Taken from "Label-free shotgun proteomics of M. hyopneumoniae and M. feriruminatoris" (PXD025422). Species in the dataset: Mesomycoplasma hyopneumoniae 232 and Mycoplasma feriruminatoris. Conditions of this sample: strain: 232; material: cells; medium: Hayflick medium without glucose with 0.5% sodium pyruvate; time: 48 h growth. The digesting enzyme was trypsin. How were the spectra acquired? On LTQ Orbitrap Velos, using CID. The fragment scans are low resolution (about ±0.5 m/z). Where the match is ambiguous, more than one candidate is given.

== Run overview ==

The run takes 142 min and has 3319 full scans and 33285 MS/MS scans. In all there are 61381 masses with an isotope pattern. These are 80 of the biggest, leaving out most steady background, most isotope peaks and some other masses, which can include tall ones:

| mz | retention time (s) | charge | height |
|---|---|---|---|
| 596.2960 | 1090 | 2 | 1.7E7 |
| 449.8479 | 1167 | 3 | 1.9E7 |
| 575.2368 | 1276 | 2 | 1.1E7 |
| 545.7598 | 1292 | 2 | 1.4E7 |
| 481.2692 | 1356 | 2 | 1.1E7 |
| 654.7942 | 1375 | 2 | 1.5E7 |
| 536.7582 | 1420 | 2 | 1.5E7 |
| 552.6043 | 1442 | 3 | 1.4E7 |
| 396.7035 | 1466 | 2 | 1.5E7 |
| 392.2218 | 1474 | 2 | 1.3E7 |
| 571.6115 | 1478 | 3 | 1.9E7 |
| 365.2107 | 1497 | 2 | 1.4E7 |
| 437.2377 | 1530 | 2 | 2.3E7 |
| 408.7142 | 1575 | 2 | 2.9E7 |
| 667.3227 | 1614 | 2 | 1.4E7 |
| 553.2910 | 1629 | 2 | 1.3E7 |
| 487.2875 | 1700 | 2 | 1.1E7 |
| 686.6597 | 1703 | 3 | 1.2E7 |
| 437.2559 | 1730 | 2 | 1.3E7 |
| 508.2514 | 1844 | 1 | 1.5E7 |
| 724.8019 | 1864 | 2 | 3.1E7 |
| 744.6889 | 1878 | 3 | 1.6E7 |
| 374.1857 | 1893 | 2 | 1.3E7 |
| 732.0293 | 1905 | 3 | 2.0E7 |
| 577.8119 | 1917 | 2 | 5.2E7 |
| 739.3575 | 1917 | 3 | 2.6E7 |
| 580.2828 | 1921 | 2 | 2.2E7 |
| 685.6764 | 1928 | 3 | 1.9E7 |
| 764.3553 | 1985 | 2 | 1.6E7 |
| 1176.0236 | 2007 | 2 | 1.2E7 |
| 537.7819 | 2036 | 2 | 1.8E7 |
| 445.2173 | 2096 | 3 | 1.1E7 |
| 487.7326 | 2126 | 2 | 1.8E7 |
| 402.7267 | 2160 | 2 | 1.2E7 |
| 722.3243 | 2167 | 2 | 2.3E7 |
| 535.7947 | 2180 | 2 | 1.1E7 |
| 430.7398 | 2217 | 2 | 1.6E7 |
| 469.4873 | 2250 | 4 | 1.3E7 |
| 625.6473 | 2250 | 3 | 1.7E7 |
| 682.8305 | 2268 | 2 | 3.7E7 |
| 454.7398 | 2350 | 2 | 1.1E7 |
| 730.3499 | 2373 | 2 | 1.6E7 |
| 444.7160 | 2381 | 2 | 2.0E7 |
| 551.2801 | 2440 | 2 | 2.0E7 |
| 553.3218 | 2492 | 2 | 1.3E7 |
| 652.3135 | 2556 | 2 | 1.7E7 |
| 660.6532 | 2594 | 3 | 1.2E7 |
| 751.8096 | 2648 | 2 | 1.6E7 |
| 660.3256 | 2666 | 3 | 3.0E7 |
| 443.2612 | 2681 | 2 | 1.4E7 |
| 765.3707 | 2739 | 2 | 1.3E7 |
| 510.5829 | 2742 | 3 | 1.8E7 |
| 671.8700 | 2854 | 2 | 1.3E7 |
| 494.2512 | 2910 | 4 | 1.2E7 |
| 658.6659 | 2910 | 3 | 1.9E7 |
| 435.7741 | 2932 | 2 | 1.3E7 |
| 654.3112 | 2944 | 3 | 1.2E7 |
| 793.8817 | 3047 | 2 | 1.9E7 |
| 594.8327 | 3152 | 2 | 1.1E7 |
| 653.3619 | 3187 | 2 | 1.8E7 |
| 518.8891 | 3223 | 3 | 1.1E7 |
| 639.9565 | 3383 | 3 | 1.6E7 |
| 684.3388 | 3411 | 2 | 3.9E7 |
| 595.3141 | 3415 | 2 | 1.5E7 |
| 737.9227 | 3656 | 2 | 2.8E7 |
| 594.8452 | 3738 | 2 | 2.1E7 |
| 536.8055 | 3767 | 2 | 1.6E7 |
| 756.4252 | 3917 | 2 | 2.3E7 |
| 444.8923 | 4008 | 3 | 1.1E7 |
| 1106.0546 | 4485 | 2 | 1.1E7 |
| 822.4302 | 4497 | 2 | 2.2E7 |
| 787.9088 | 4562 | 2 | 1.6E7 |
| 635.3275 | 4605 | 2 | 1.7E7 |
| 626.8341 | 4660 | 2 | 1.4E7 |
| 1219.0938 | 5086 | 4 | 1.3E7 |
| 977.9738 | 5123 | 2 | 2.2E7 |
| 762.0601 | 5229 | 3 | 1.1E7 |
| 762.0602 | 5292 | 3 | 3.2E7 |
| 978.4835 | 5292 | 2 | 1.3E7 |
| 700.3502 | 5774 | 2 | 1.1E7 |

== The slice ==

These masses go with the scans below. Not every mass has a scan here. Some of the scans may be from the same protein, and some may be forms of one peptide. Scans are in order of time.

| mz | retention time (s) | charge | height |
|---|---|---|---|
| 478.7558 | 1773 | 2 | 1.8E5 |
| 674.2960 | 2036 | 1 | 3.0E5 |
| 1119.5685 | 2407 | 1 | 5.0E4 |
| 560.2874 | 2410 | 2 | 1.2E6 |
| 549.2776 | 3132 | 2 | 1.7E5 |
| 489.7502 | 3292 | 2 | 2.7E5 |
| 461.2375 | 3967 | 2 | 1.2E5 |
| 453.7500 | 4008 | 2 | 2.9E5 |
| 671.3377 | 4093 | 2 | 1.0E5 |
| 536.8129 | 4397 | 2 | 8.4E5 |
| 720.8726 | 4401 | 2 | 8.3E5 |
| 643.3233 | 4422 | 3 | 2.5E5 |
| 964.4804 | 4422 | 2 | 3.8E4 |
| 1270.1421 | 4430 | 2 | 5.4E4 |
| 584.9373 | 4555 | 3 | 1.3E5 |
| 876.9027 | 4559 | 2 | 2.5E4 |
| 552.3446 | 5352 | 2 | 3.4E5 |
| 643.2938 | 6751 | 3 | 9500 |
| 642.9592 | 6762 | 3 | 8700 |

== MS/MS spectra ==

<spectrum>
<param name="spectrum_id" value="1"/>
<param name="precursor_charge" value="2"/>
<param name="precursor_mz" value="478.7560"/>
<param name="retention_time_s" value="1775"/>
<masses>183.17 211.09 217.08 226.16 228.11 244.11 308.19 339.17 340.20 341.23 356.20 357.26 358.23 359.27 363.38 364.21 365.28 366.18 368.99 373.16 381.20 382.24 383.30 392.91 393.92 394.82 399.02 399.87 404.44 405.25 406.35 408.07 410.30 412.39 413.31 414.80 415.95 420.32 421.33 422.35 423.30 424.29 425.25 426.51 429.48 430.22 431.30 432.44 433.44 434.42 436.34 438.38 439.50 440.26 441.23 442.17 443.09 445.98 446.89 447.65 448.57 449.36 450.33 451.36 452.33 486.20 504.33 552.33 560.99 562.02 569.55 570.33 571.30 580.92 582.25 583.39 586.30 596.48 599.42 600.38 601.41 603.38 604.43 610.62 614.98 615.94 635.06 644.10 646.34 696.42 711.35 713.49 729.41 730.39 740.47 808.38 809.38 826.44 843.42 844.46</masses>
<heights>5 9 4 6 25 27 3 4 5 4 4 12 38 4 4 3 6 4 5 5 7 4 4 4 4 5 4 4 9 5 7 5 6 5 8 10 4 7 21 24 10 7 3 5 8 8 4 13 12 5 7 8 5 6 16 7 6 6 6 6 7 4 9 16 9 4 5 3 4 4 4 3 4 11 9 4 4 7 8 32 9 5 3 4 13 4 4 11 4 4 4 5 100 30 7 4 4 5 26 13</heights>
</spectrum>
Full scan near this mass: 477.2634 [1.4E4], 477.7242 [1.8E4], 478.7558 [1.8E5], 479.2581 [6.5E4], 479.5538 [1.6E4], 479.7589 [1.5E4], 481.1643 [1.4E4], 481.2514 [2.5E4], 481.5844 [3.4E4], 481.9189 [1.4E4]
Fragment annotation: y2 at 244.11 | y3 at 358.23 | y5 at 600.38 | y6 at 729.41 | y7 at 843.42 | y7²⁺ at 422.35 | b2 at 228.11 | b3 at 357.26 | b4 at 486.20 | b5 at 599.42 | y2-H2O at 226.16 | y6-H2O at 711.35 | y7-NH3 at 826.44 | b2-NH3 at 211.09 | b3-H2O at 339.17 | b5-NH3 at 582.25 | y3 M+1 at 359.27 | y5 M+1 at 601.41 | y6 M+1 at 730.39 | y7 M+1 at 844.46
Best candidate: INEEINPK
How sure: 99%

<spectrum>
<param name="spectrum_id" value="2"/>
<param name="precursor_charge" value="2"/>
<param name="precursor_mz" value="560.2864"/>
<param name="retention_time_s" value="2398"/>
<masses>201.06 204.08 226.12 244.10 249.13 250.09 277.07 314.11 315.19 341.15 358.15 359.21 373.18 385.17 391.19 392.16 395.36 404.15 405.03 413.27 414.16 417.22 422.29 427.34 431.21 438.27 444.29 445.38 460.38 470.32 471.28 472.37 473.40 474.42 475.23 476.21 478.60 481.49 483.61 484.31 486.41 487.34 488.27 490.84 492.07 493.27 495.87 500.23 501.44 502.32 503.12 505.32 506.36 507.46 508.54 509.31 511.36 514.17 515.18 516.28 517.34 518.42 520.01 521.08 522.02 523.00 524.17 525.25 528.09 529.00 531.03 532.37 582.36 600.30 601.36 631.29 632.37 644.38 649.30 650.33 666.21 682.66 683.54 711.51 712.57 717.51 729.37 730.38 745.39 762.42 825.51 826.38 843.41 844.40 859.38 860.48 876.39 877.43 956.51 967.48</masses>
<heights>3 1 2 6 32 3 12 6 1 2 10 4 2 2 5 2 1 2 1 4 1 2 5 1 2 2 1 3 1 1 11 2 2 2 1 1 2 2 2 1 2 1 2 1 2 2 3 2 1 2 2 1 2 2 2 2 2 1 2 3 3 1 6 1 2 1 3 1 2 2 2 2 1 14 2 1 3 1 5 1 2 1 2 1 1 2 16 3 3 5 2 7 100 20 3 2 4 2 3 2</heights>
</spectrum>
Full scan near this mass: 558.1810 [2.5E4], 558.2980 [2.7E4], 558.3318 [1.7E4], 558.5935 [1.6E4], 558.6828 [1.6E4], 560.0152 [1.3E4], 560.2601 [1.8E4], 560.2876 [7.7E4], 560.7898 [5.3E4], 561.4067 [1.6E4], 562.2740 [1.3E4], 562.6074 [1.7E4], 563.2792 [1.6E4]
Against scan 1, this peptide measures about 163.06 Da heavier. The peaks in common include that scan's y2, y3, y5, y6, y7 and y7²⁺. Moved by the same mass: that scan's b2 to 391.19 (b3 here), b4 to 649.30 (b5 here), b5 to 762.42 (b6 here).
Fragment annotation: y2 at 244.10 | y3 at 358.15 | y4 at 471.28 | y5 at 600.30 | y6 at 729.37 | y7 at 843.41 | y7²⁺ at 422.29 | b2 at 277.07 | b3 at 391.19 | b5 at 649.30 | b6 at 762.42 | b7 at 876.39 | y3-NH3 at 341.15 | y7-NH3 at 826.38 | b3-H2O at 373.18 | b6-NH3 at 745.39 | b7-NH3 at 859.38 | a2 at 249.13 | b3 M+1 at 392.16 | y4 M+1 at 472.37 | y5 M+1 at 601.36 | b5 M+1 at 650.33 | y6 M+1 at 730.38 | y7 M+1 at 844.40 | b7-NH3 M+1 at 860.48 | b7 M+1 at 877.43
Best candidate: YINEEINPK
How sure: 99%

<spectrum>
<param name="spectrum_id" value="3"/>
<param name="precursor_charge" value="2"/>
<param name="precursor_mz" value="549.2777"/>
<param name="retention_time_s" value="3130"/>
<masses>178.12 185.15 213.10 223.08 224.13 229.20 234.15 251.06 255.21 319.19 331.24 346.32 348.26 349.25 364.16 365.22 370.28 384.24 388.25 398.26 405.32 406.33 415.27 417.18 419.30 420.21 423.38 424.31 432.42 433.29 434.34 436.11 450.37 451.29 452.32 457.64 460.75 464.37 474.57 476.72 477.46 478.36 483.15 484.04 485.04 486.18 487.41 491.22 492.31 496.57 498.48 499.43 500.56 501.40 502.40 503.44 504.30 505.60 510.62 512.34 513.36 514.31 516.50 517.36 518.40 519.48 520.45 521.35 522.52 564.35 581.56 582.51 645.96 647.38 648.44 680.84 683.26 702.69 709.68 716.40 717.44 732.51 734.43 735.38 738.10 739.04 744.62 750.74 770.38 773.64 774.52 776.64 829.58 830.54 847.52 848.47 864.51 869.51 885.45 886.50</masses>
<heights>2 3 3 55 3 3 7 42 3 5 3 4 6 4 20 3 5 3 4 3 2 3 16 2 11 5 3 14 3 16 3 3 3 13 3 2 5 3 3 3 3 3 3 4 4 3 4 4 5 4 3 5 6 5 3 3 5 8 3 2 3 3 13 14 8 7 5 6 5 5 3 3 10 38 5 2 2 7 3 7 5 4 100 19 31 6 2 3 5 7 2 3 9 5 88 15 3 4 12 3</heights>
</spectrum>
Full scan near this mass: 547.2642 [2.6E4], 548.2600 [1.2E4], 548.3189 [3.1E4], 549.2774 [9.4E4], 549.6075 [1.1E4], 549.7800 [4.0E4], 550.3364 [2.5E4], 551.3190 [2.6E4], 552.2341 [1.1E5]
Fragment annotation: y2 at 234.15 | y3 at 348.26 | y4 at 419.30 | y6 at 647.38 | y7 at 734.43 | y8 at 847.52 | y8²⁺ at 424.31 | b2 at 251.06 | b3 at 364.16 | b4 at 451.29 | b5 at 564.35 | b8 at 864.51 | y3-NH3 at 331.24 | y5-NH3 at 517.36 | y7-H2O at 716.40 | y8-H2O at 829.58 | y8-H2O²⁺ at 415.27 | b3-H2O at 346.32 | b4-H2O at 433.29 | a2 at 223.08 | b3 M+1 at 365.22 | b4-H2O M+1 at 434.34 | b4 M+1 at 452.32 | y6 M+1 at 648.44 | y7 M+1 at 735.38 | y8 M+1 at 848.47
Best candidate: SYLSLN[+0.9840]ANSK
How sure: 55%
Other candidates: SYLSLNAN[+0.9840]SK [45%]
These differ only in where the modification sits.

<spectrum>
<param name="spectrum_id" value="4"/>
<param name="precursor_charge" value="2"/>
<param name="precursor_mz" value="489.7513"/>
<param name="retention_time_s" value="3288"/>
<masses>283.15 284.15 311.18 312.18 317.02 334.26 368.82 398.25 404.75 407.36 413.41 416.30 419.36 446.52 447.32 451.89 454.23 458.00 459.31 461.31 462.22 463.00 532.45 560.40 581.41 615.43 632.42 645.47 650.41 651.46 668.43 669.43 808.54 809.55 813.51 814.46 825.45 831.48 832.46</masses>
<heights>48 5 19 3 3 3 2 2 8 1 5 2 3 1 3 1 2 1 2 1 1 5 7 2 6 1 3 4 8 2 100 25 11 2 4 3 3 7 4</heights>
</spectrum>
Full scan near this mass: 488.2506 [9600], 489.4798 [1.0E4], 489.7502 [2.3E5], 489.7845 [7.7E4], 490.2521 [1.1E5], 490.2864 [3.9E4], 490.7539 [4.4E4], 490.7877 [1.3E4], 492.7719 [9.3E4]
Fragment annotation: y5 at 581.41 | y6 at 668.43 | y7 at 831.48 | b2 at 311.18 | b3 at 398.25 | b7 at 832.46 | y6-H2O at 650.41 | y7-H2O at 813.51 | a2 at 283.15 | y6 M+1 at 669.43
Best candidate: FYSTYGLK
How sure: 99%

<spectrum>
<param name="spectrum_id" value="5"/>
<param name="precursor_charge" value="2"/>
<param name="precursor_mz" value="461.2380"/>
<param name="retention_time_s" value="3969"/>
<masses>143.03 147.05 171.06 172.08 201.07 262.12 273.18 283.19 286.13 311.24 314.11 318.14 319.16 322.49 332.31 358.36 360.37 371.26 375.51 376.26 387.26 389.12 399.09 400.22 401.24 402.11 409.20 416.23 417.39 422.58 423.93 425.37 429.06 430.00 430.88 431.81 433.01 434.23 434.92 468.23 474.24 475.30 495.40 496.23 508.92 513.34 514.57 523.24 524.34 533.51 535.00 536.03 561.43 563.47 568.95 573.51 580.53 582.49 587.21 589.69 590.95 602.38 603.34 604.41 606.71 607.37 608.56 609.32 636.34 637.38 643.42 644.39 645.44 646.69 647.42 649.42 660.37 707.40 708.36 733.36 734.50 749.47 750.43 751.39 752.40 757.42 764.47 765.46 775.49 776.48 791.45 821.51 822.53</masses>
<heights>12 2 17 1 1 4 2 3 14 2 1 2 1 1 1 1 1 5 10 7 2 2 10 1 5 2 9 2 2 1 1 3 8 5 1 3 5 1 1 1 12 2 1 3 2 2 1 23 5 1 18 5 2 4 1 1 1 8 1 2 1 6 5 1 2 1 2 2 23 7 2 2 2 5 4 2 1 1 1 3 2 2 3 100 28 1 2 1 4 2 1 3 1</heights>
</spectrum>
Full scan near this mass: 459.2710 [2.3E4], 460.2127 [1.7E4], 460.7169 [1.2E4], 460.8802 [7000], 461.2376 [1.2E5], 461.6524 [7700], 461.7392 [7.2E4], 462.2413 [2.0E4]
Fragment annotation: y2 at 262.12 | y3 at 409.20 | y4 at 523.24 | y5 at 636.34 | y6 at 751.39 | y6²⁺ at 376.26 | b2 at 171.06 | b3 at 286.13 | b4 at 399.09 | b5 at 513.34 | b7 at 775.49 | y6-H2O at 733.36 | b5-NH3 at 496.23 | a2 at 143.03 | a4 at 371.26 | b4 M+1 at 400.22 | y4 M+1 at 524.34 | y5 M+1 at 637.38 | y6 M+1 at 752.40 | b7 M+1 at 776.48
Best candidate: GLDLNFDK
How sure: 99%

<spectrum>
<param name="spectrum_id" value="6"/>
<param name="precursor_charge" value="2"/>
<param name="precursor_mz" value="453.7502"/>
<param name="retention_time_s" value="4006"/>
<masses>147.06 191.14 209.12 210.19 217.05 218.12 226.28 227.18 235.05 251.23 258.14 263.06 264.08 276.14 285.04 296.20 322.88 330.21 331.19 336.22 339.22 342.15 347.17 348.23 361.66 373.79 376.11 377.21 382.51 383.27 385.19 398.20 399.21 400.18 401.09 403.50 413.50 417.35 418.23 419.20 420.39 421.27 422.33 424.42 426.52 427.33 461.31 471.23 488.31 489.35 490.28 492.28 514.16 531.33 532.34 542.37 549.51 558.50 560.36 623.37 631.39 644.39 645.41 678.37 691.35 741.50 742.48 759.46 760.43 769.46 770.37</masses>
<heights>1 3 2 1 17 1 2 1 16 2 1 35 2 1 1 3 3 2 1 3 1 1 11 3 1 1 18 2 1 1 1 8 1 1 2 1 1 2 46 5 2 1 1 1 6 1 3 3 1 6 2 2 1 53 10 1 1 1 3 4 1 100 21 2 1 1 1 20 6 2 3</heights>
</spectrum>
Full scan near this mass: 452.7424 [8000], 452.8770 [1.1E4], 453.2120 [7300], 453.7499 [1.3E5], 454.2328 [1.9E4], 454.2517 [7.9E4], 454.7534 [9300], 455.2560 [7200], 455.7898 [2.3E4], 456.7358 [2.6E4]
Fragment annotation: y3 at 347.17 | y4 at 418.23 | y5 at 531.33 | y6 at 644.39 | y6²⁺ at 322.88 | y7 at 759.46 | b2 at 263.06 | b3 at 376.11 | b4 at 489.35 | b5 at 560.36 | b7 at 760.43 | y3-NH3 at 330.21 | b4-H2O at 471.23 | a2 at 235.05 | a4 at 461.31 | b3 M+1 at 377.21 | y4 M+1 at 419.20 | b4 M+1 at 490.28 | y5 M+1 at 532.34 | y6 M+1 at 645.41
Best candidate: FDLLAAEK
How sure: 99%

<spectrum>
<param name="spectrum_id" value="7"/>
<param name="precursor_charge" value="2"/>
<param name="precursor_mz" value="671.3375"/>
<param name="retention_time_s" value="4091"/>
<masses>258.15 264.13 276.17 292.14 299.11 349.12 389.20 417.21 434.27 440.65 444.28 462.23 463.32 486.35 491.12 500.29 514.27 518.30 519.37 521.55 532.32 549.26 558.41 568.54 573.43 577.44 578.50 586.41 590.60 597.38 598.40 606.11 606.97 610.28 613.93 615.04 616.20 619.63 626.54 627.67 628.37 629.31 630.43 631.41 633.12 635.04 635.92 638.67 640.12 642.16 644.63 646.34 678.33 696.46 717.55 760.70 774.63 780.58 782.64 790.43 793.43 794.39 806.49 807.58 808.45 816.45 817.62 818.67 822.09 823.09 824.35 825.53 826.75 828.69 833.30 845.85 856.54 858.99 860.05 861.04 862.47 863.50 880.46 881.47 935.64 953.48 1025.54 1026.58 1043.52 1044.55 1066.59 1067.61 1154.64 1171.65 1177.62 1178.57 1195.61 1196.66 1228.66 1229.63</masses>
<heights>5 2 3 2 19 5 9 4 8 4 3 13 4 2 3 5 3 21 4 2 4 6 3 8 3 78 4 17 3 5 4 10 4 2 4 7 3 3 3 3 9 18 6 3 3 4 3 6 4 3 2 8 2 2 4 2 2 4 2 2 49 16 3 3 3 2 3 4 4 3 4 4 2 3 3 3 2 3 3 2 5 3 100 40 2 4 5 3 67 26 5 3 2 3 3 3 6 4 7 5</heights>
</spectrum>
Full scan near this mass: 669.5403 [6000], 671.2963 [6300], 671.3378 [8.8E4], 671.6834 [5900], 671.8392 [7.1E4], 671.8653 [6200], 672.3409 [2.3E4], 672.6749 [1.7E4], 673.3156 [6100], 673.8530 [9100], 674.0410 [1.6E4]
Fragment annotation: y2 at 276.17 | y3 at 389.20 | y4 at 518.30 | y5 at 646.34 | y6 at 793.43 | y7 at 880.46 | y8 at 1043.52 | y9 at 1171.65 | y9²⁺ at 586.41 | y10 at 1228.66 | b3 at 299.11 | b4 at 462.23 | b5 at 549.26 | b7 at 824.35 | b8 at 953.48 | b9 at 1066.59 | b10 at 1195.61 | y2-H2O at 258.15 | y4-H2O at 500.29 | y5-H2O at 628.37 | y5-NH3 at 629.31 | y7-H2O at 862.47 | y8-H2O at 1025.54 | y9-H2O²⁺ at 577.44 | b4-H2O at 444.28 | b5-NH3 at 532.32 | b6-H2O at 678.33 | b7-H2O at 806.49 | b10-H2O at 1177.62 | b10-NH3 at 1178.57 | a4 at 434.27 | b4 M+1 at 463.32 | y4 M+1 at 519.37 | y5-NH3 M+1 at 630.43 | y6 M+1 at 794.39 | y7 M+1 at 881.47 | y8 M+1 at 1044.55 | b9 M+1 at 1067.61 | b10 M+1 at 1196.66 | y10 M+1 at 1229.63
Best candidate: LGQYSFQELEK
How sure: 99%

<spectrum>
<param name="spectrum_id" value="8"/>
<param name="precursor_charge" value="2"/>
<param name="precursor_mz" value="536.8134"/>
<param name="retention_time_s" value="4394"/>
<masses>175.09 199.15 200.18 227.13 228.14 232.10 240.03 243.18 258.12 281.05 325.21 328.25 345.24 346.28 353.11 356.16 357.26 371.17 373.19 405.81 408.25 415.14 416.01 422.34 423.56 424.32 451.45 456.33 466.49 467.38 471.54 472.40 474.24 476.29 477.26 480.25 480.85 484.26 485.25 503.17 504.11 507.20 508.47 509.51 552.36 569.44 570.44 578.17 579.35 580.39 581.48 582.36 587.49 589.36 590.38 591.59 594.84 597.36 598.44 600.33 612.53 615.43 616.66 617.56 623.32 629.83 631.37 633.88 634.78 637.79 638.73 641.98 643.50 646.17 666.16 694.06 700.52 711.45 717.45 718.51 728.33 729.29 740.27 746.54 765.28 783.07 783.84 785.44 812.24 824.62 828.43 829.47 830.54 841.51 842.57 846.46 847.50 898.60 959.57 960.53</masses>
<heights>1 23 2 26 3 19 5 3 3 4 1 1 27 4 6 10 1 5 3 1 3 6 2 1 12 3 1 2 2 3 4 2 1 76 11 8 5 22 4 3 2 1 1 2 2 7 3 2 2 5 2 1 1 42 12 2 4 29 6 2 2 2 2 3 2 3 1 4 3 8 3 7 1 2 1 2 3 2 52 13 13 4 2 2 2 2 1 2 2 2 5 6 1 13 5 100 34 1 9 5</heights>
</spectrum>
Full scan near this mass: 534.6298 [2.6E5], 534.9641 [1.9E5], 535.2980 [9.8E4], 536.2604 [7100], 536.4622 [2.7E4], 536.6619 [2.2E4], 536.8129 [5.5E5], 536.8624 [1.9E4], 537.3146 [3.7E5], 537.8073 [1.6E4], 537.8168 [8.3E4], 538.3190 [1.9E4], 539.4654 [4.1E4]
Fragment annotation: y2 at 232.10 | y3 at 345.24 | y4 at 476.29 | y5 at 589.36 | y6 at 717.45 | y7 at 846.46 | y8 at 959.57 | y8²⁺ at 480.25 | b2 at 227.13 | b3 at 356.16 | b4 at 484.26 | b5 at 597.36 | b6 at 728.33 | b7 at 841.51 | y7-H2O at 828.43 | y7-NH3 at 829.47 | b5-NH3 at 580.39 | a2 at 199.15 | b3 M+1 at 357.26 | y4 M+1 at 477.26 | b4 M+1 at 485.25 | b5-NH3 M+1 at 581.48 | y5 M+1 at 590.38 | b5 M+1 at 598.44 | y6 M+1 at 718.51 | b6 M+1 at 729.29 | y7-NH3 M+1 at 830.54 | b7 M+1 at 842.57 | y7 M+1 at 847.50 | y8 M+1 at 960.53
Best candidate: ILEQIMLGR
How sure: 99%

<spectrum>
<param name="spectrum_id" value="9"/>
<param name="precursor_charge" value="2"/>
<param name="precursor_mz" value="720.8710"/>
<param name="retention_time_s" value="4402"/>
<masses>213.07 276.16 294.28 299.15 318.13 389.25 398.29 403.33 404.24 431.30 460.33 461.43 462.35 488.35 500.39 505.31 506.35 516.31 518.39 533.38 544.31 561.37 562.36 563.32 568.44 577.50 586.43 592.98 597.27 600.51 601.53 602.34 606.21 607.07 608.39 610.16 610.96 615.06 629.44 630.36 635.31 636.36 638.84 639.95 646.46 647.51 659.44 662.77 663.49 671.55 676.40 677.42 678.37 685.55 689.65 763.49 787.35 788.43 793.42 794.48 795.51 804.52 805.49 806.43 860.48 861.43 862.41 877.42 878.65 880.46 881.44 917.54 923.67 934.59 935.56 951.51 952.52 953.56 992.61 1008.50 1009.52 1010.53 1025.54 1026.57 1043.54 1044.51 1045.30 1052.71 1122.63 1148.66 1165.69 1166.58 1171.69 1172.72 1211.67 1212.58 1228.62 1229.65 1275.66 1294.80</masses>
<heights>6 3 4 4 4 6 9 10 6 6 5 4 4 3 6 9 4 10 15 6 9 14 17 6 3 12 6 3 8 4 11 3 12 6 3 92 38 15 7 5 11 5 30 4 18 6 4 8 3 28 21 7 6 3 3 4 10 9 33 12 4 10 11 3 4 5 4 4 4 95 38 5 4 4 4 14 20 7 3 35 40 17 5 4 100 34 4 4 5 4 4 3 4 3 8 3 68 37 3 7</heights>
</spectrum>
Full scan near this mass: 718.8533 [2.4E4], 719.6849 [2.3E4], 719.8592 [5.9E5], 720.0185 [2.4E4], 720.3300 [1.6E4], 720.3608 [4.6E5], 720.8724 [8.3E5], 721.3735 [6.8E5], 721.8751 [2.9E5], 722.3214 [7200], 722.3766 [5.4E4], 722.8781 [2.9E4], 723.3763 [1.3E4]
Compared with scan 7, the neutral mass is about 99.07 Da heavier. Shared peaks include that scan's y3, y4, y5, y6, y7, y8, y9 and y10. Shifted by that mass: that scan's b3 to 398.29 (b4 here), b4 to 561.37 (b5 here), b9 to 1165.69 (b10 here), b10 to 1294.80 (b11 here).
Fragment annotation: y2 at 276.16 | y3 at 389.25 | y4 at 518.39 | y5 at 646.46 | y6 at 793.42 | y7 at 880.46 | y8 at 1043.54 | y9 at 1171.69 | y10 at 1228.62 | y10²⁺ at 615.06 | y11²⁺ at 671.55 | b4 at 398.29 | b5 at 561.37 | b10 at 1165.69 | b11 at 1294.80 | y4-H2O at 500.39 | y5-NH3 at 629.44 | y8-H2O at 1025.54 | y9-H2O²⁺ at 577.50 | y10-NH3 at 1211.67 | b5-NH3 at 544.31 | b10-NH3 at 1148.66 | a5 at 533.38 | y5 M+1 at 647.51 | y6 M+1 at 794.48 | y7 M+1 at 881.44 | y8 M+1 at 1044.51 | b10 M+1 at 1166.58 | y9 M+1 at 1172.72 | y10-NH3 M+1 at 1212.58 | y10 M+1 at 1229.65
Best candidate: VLGQYSFQELEK
How sure: 99%

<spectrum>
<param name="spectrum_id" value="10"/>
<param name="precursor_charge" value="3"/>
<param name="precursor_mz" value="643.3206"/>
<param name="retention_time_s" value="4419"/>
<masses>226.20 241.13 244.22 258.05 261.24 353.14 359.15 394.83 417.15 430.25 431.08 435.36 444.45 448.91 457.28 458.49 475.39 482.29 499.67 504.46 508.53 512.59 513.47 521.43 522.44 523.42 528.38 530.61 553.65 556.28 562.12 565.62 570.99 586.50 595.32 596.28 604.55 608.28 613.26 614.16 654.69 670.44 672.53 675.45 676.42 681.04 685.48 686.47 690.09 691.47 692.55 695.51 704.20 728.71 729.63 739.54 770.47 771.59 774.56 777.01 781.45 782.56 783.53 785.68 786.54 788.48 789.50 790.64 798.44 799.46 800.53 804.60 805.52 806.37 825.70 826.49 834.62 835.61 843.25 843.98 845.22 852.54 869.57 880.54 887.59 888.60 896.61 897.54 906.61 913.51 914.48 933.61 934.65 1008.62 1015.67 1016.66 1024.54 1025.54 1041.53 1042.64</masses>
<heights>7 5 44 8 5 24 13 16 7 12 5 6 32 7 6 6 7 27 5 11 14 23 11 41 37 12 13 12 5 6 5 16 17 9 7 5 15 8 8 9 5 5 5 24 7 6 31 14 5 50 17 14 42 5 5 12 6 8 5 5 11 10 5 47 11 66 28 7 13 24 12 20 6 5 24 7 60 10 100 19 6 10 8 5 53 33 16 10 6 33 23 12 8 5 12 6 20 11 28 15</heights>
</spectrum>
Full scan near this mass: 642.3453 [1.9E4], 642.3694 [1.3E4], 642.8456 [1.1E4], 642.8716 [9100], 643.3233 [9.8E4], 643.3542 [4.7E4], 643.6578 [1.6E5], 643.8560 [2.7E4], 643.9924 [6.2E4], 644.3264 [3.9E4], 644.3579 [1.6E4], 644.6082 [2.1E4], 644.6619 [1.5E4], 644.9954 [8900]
Fragment annotation: y2 at 244.22 | y3 at 359.15 | y5 at 685.48 | y6 at 799.46 | y7 at 913.51 | y7²⁺ at 457.28 | y8 at 1041.53 | y8²⁺ at 521.43 | y9²⁺ at 570.99 | b4 at 528.38 | b5 at 675.45 | b6 at 788.48 | b6²⁺ at 394.83 | b7 at 887.59 | b7²⁺ at 444.45 | b8 at 1015.67 | b8²⁺ at 508.53 | b9²⁺ at 565.62 | b11²⁺ at 704.20 | b12²⁺ at 785.68 | b13²⁺ at 843.25 | y2-H2O at 226.20 | y6-H2O at 781.45 | y8-NH3 at 1024.54 | b6-H2O at 770.47 | b6-NH3 at 771.59 | b7-H2O at 869.57 | b5 M+1 at 676.42 | y5 M+1 at 686.47 | b6 M+1 at 789.50 | y6 M+1 at 800.53 | b7 M+1 at 888.60 | y7 M+1 at 914.48 | b8 M+1 at 1016.66 | y8-NH3 M+1 at 1025.54 | y8 M+1 at 1042.64
Best candidate: ERIEFLVQNNYYDPK
How sure: 99%

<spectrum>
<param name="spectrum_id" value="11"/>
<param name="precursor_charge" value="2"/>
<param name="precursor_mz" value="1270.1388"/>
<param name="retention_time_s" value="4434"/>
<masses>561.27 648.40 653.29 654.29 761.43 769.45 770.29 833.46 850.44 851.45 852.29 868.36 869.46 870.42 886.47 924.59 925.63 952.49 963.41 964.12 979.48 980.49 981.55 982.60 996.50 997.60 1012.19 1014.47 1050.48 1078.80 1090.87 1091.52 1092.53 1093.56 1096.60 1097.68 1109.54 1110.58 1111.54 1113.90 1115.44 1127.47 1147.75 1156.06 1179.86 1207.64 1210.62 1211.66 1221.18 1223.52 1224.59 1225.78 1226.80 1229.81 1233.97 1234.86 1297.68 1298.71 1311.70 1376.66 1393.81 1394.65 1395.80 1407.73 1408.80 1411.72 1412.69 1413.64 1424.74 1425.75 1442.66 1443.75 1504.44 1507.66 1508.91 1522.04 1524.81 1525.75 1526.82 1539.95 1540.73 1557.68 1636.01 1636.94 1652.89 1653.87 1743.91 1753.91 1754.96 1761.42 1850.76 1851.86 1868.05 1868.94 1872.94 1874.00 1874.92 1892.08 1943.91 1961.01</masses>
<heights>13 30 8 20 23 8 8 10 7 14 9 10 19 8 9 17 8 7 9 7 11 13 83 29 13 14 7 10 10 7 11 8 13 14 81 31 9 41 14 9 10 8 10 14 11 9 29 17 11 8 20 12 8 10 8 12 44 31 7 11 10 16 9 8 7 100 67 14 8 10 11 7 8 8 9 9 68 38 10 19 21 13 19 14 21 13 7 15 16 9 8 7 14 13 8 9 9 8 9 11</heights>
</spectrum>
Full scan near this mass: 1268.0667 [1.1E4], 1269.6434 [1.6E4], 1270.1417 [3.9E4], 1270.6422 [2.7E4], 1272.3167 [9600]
Fragment annotation: y5 at 561.27 | y6 at 648.40 | y7 at 761.43 | y8 at 924.59 | y9 at 981.55 | y10 at 1096.60 | y11 at 1210.62 | y12 at 1297.68 | y13 at 1411.72 | y14 at 1524.81 | y15 at 1652.89 | y16 at 1753.91 | y17 at 1868.05 | y21²⁺ at 1156.06 | b8 at 886.47 | b9 at 1014.47 | b10 at 1127.47 | b13 at 1442.66 | b14 at 1557.68 | y13-NH3 at 1394.65 | b6-H2O at 653.29 | b6-NH3 at 654.29 | b8-NH3 at 869.46 | b9-H2O at 996.50 | b10-H2O at 1109.54 | b10-NH3 at 1110.58 | b11-H2O at 1223.52 | b11-NH3 at 1224.59 | b12-NH3 at 1311.70 | b13-H2O at 1424.74 | b13-NH3 at 1425.75 | b14-NH3 at 1540.73 | b17-H2O at 1872.94 | b8-NH3 M+1 at 870.42 | y8 M+1 at 925.63 | y9 M+1 at 982.60 | y10 M+1 at 1097.68 | b10-NH3 M+1 at 1111.54 | y11 M+1 at 1211.66 | b11-NH3 M+1 at 1225.78 | y12 M+1 at 1298.71 | y13-NH3 M+1 at 1395.80 | y13 M+1 at 1412.69 | b13 M+1 at 1443.75 | y14 M+1 at 1525.75 | y15 M+1 at 1653.87 | y16 M+1 at 1754.96 | y17 M+1 at 1868.94 | b17-H2O M+1 at 1874.00
Best candidate: QVLSNENTQLNSNN[+0.9840]GYLSTVTIK selected as M+1
How sure: 90%

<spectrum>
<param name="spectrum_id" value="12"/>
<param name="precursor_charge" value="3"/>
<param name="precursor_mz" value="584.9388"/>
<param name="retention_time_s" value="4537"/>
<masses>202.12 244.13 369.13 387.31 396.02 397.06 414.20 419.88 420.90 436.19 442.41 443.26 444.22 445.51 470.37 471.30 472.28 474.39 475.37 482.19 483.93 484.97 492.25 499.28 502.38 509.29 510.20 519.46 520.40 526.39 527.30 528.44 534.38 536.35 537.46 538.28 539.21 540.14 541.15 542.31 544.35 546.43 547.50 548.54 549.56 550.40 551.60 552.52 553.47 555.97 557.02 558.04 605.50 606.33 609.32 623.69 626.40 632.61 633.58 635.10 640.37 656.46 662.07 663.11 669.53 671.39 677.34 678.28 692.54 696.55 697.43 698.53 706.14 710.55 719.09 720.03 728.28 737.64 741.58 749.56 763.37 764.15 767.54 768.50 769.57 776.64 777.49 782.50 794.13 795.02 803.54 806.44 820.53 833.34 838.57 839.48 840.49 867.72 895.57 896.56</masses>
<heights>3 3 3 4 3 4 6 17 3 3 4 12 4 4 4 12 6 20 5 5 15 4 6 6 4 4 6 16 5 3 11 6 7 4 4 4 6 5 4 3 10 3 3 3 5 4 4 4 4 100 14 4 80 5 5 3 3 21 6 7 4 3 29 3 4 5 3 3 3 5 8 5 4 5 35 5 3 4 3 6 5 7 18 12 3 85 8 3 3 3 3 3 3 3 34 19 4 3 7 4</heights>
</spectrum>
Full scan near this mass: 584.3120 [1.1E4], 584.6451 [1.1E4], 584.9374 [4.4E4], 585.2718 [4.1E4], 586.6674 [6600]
Fragment annotation: y5 at 671.39 | y7²⁺ at 474.39 | y8²⁺ at 555.97 | y9²⁺ at 605.50 | y10²⁺ at 662.07 | y11²⁺ at 719.09 | y12²⁺ at 776.64 | b2 at 202.12 | b5 at 544.35 | b7 at 806.44 | y12-H2O²⁺ at 767.54 | b5-NH3 at 527.30
Best candidate: SNDNLVYFEHFPDR
How sure: 99%

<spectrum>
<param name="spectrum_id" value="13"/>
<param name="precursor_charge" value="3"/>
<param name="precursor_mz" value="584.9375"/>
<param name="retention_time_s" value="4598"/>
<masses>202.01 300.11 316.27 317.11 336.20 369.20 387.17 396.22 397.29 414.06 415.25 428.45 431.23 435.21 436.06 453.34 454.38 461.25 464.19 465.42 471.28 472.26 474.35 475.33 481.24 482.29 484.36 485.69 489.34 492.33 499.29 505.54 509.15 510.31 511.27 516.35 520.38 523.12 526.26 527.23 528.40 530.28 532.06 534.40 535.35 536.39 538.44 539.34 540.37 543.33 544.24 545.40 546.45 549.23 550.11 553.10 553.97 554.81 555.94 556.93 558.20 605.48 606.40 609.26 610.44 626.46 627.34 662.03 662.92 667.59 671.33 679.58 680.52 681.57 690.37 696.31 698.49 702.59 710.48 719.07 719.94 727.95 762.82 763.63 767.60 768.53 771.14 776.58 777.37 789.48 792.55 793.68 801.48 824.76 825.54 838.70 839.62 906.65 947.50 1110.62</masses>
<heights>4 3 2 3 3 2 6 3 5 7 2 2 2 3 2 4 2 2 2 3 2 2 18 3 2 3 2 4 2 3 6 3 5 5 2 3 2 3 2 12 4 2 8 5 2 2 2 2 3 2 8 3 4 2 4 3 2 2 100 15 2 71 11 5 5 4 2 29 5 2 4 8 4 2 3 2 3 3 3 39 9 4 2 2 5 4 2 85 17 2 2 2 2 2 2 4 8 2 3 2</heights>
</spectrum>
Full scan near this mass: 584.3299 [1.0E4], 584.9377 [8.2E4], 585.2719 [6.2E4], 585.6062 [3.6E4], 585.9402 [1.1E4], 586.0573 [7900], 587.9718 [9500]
Same precursor as scan 12. Shared peaks include scan 12's b5, y5, y7²⁺, y8²⁺, y9²⁺, y10²⁺, y11²⁺ and y12²⁺.
Fragment annotation: y3 at 387.17 | y4 at 534.40 | y5 at 671.33 | y7 at 947.50 | y7²⁺ at 474.35 | y8 at 1110.62 | y8²⁺ at 555.94 | y9²⁺ at 605.48 | y10²⁺ at 662.03 | y11²⁺ at 719.07 | y12²⁺ at 776.58 | b2 at 202.01 | b3 at 317.11 | b4 at 431.23 | b5 at 544.24 | b5-NH3 at 527.23 | b5-NH3 M+1 at 528.40 | y4 M+1 at 535.35 | b5 M+1 at 545.40
Best candidate: SNDNLVYFEHFPDR
How sure: 99%

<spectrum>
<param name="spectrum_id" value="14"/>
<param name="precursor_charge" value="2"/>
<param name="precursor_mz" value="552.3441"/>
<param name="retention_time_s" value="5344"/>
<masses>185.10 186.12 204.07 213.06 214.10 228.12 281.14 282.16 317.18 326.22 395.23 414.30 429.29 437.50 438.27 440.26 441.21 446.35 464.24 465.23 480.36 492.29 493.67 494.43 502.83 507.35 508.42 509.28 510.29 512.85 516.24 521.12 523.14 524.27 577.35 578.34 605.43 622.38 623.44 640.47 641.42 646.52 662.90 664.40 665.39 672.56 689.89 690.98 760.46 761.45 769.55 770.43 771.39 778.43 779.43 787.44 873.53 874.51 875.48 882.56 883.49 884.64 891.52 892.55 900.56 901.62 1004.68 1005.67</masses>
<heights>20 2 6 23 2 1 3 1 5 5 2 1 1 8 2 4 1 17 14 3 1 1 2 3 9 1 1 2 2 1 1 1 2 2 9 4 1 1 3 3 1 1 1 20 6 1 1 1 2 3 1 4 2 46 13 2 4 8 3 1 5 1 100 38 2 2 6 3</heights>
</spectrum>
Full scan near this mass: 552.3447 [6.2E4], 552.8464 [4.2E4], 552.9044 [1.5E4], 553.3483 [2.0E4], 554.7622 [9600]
Fragment annotation: y2 at 204.07 | y3 at 317.18 | y4 at 464.24 | y5 at 577.35 | y6 at 664.40 | y7 at 778.43 | y8 at 891.52 | y9 at 1004.68 | y9²⁺ at 502.83 | b2 at 213.06 | b3 at 326.22 | b4 at 440.26 | b6 at 640.47 | b8 at 900.56 | y7-H2O at 760.46 | y7-NH3 at 761.45 | y8-H2O at 873.53 | y8-NH3 at 874.51 | y8-H2O²⁺ at 437.50 | b5-NH3 at 510.29 | b6-NH3 at 623.44 | b7-NH3 at 770.43 | b8-NH3 at 883.49 | a2 at 185.10 | y8²⁺ or y4-H2O at 446.35 | b4 M+1 at 441.21 | y4 M+1 at 465.23 | y5 M+1 at 578.34 | b6 M+1 at 641.42 | y6 M+1 at 665.39 | b7-NH3 M+1 at 771.39 | y7 M+1 at 779.43 | y8-NH3 M+1 at 875.48 | b8-NH3 M+1 at 884.64 | y8 M+1 at 892.55 | b8 M+1 at 901.62 | y9 M+1 at 1005.67
Best candidate: VLLNSLFLGK
How sure: 99%

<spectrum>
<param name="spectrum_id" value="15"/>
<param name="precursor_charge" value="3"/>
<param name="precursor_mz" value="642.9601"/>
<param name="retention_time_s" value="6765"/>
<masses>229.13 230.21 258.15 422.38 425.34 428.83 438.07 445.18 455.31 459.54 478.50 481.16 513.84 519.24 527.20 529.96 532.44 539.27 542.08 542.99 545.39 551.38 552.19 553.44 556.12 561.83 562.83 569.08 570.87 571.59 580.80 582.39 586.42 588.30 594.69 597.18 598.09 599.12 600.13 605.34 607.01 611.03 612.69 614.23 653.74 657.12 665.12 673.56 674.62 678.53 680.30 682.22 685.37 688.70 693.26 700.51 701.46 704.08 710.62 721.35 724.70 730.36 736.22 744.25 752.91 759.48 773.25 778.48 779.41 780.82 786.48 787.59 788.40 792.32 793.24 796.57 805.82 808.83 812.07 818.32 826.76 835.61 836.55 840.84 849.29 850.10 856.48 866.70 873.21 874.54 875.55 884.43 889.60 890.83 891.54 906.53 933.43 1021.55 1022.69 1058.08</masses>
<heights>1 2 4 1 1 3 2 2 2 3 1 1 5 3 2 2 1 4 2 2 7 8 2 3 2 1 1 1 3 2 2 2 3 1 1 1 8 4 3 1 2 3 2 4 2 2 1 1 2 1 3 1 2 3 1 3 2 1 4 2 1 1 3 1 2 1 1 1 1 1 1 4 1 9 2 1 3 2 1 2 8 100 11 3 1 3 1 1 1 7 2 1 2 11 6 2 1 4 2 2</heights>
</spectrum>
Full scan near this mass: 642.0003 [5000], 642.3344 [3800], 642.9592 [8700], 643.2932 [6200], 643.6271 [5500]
Fragment annotation: y5 at 553.44 | y6 at 700.51 | y7 at 787.59 | y8 at 874.54 | y9 at 1021.55 | y12²⁺ at 710.62 | y13²⁺ at 792.32 | y14²⁺ at 835.61 | b2 at 258.15 | b9²⁺ at 570.87 | b15²⁺ at 890.83 | y14-H2O²⁺ at 826.76 | y14-H2O³⁺ at 551.38 | y6 M+1 at 701.46 | y7 M+1 at 788.40 | y8 M+1 at 875.55 | y9 M+1 at 1022.69
Best candidate: AWSYNHFFSSFMGAFK
How sure: 99%

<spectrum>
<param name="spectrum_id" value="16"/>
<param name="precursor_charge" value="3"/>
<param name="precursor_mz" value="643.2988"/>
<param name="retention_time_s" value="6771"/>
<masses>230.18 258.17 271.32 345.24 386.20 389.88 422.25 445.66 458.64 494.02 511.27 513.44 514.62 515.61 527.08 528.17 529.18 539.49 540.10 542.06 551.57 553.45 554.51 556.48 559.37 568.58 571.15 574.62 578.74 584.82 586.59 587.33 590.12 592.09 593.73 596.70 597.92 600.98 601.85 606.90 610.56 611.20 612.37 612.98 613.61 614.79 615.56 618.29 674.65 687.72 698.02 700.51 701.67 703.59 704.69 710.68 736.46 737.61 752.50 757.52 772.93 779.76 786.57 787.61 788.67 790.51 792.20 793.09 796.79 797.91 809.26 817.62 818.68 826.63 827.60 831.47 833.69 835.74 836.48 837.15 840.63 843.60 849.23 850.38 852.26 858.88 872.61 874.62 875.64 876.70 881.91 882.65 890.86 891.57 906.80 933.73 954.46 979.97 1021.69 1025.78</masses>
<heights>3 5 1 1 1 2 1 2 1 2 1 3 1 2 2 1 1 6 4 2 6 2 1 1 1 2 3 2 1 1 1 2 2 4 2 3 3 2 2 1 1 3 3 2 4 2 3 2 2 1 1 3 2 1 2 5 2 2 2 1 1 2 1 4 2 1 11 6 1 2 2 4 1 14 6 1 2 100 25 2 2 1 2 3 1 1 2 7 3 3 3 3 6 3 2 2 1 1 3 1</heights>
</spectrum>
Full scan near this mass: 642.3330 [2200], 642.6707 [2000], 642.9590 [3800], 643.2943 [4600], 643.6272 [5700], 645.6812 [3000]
Fragment annotation: y5 at 553.45 | y6 at 700.51 | y7 at 787.61 | y8 at 874.62 | y9 at 1021.69 | y12²⁺ at 710.68 | y13²⁺ at 792.20 | y14²⁺ at 835.74 | b14²⁺ at 817.62 | y14-H2O²⁺ at 826.63 | y6 M+1 at 701.67 | y7 M+1 at 788.67 | y8 M+1 at 875.64
Best candidate: AWSYNHFFSSFMGAFK selected as M+1
How sure: 85%

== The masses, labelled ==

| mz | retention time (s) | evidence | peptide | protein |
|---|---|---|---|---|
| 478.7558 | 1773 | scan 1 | INEEINPK | nrdE |
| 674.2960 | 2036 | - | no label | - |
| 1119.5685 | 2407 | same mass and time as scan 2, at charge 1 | YINEEINPK | nrdE |
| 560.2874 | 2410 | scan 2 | YINEEINPK | nrdE |
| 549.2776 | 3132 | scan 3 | SYLSLN[+0.9840]ANSK (site uncertain) | nrdE |
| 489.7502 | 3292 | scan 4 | FYSTYGLK | nrdE |
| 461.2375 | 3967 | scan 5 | GLDLNFDK | nrdE |
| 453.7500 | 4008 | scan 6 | FDLLAAEK | nrdE |
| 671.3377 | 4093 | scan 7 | LGQYSFQELEK | nrdE |
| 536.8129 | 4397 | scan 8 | ILEQIMLGR | nrdE |
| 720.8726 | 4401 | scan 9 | VLGQYSFQELEK | nrdE |
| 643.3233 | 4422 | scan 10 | ERIEFLVQNNYYDPK | nrdE |
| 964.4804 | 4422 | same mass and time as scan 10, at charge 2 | ERIEFLVQNNYYDPK | nrdE |
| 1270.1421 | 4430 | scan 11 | QVLSNENTQLNSNN[+0.9840]GYLSTVTIK selected as M+1 | - |
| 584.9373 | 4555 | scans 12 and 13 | SNDNLVYFEHFPDR | nrdE |
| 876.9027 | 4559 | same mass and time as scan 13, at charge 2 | SNDNLVYFEHFPDR | nrdE |
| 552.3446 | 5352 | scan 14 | VLLNSLFLGK | nrdE |
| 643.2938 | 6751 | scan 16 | AWSYNHFFSSFMGAFK selected as M+1 | nrdE |
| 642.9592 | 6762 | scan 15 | AWSYNHFFSSFMGAFK | nrdE |

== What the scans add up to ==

- Scans 1, 2, 3, 4, 5, 6, 7, 8, 9, 10, 12, 13, 14, 15 and 16: 13 peptides of Ribonucleoside-diphosphate reductase (nrdE, Q601P3, Mesomycoplasma hyopneumoniae). These scans cover residues 5-12, 17-26, 37-53, 62-88, 93-140 and 149-157 of its 720 residues.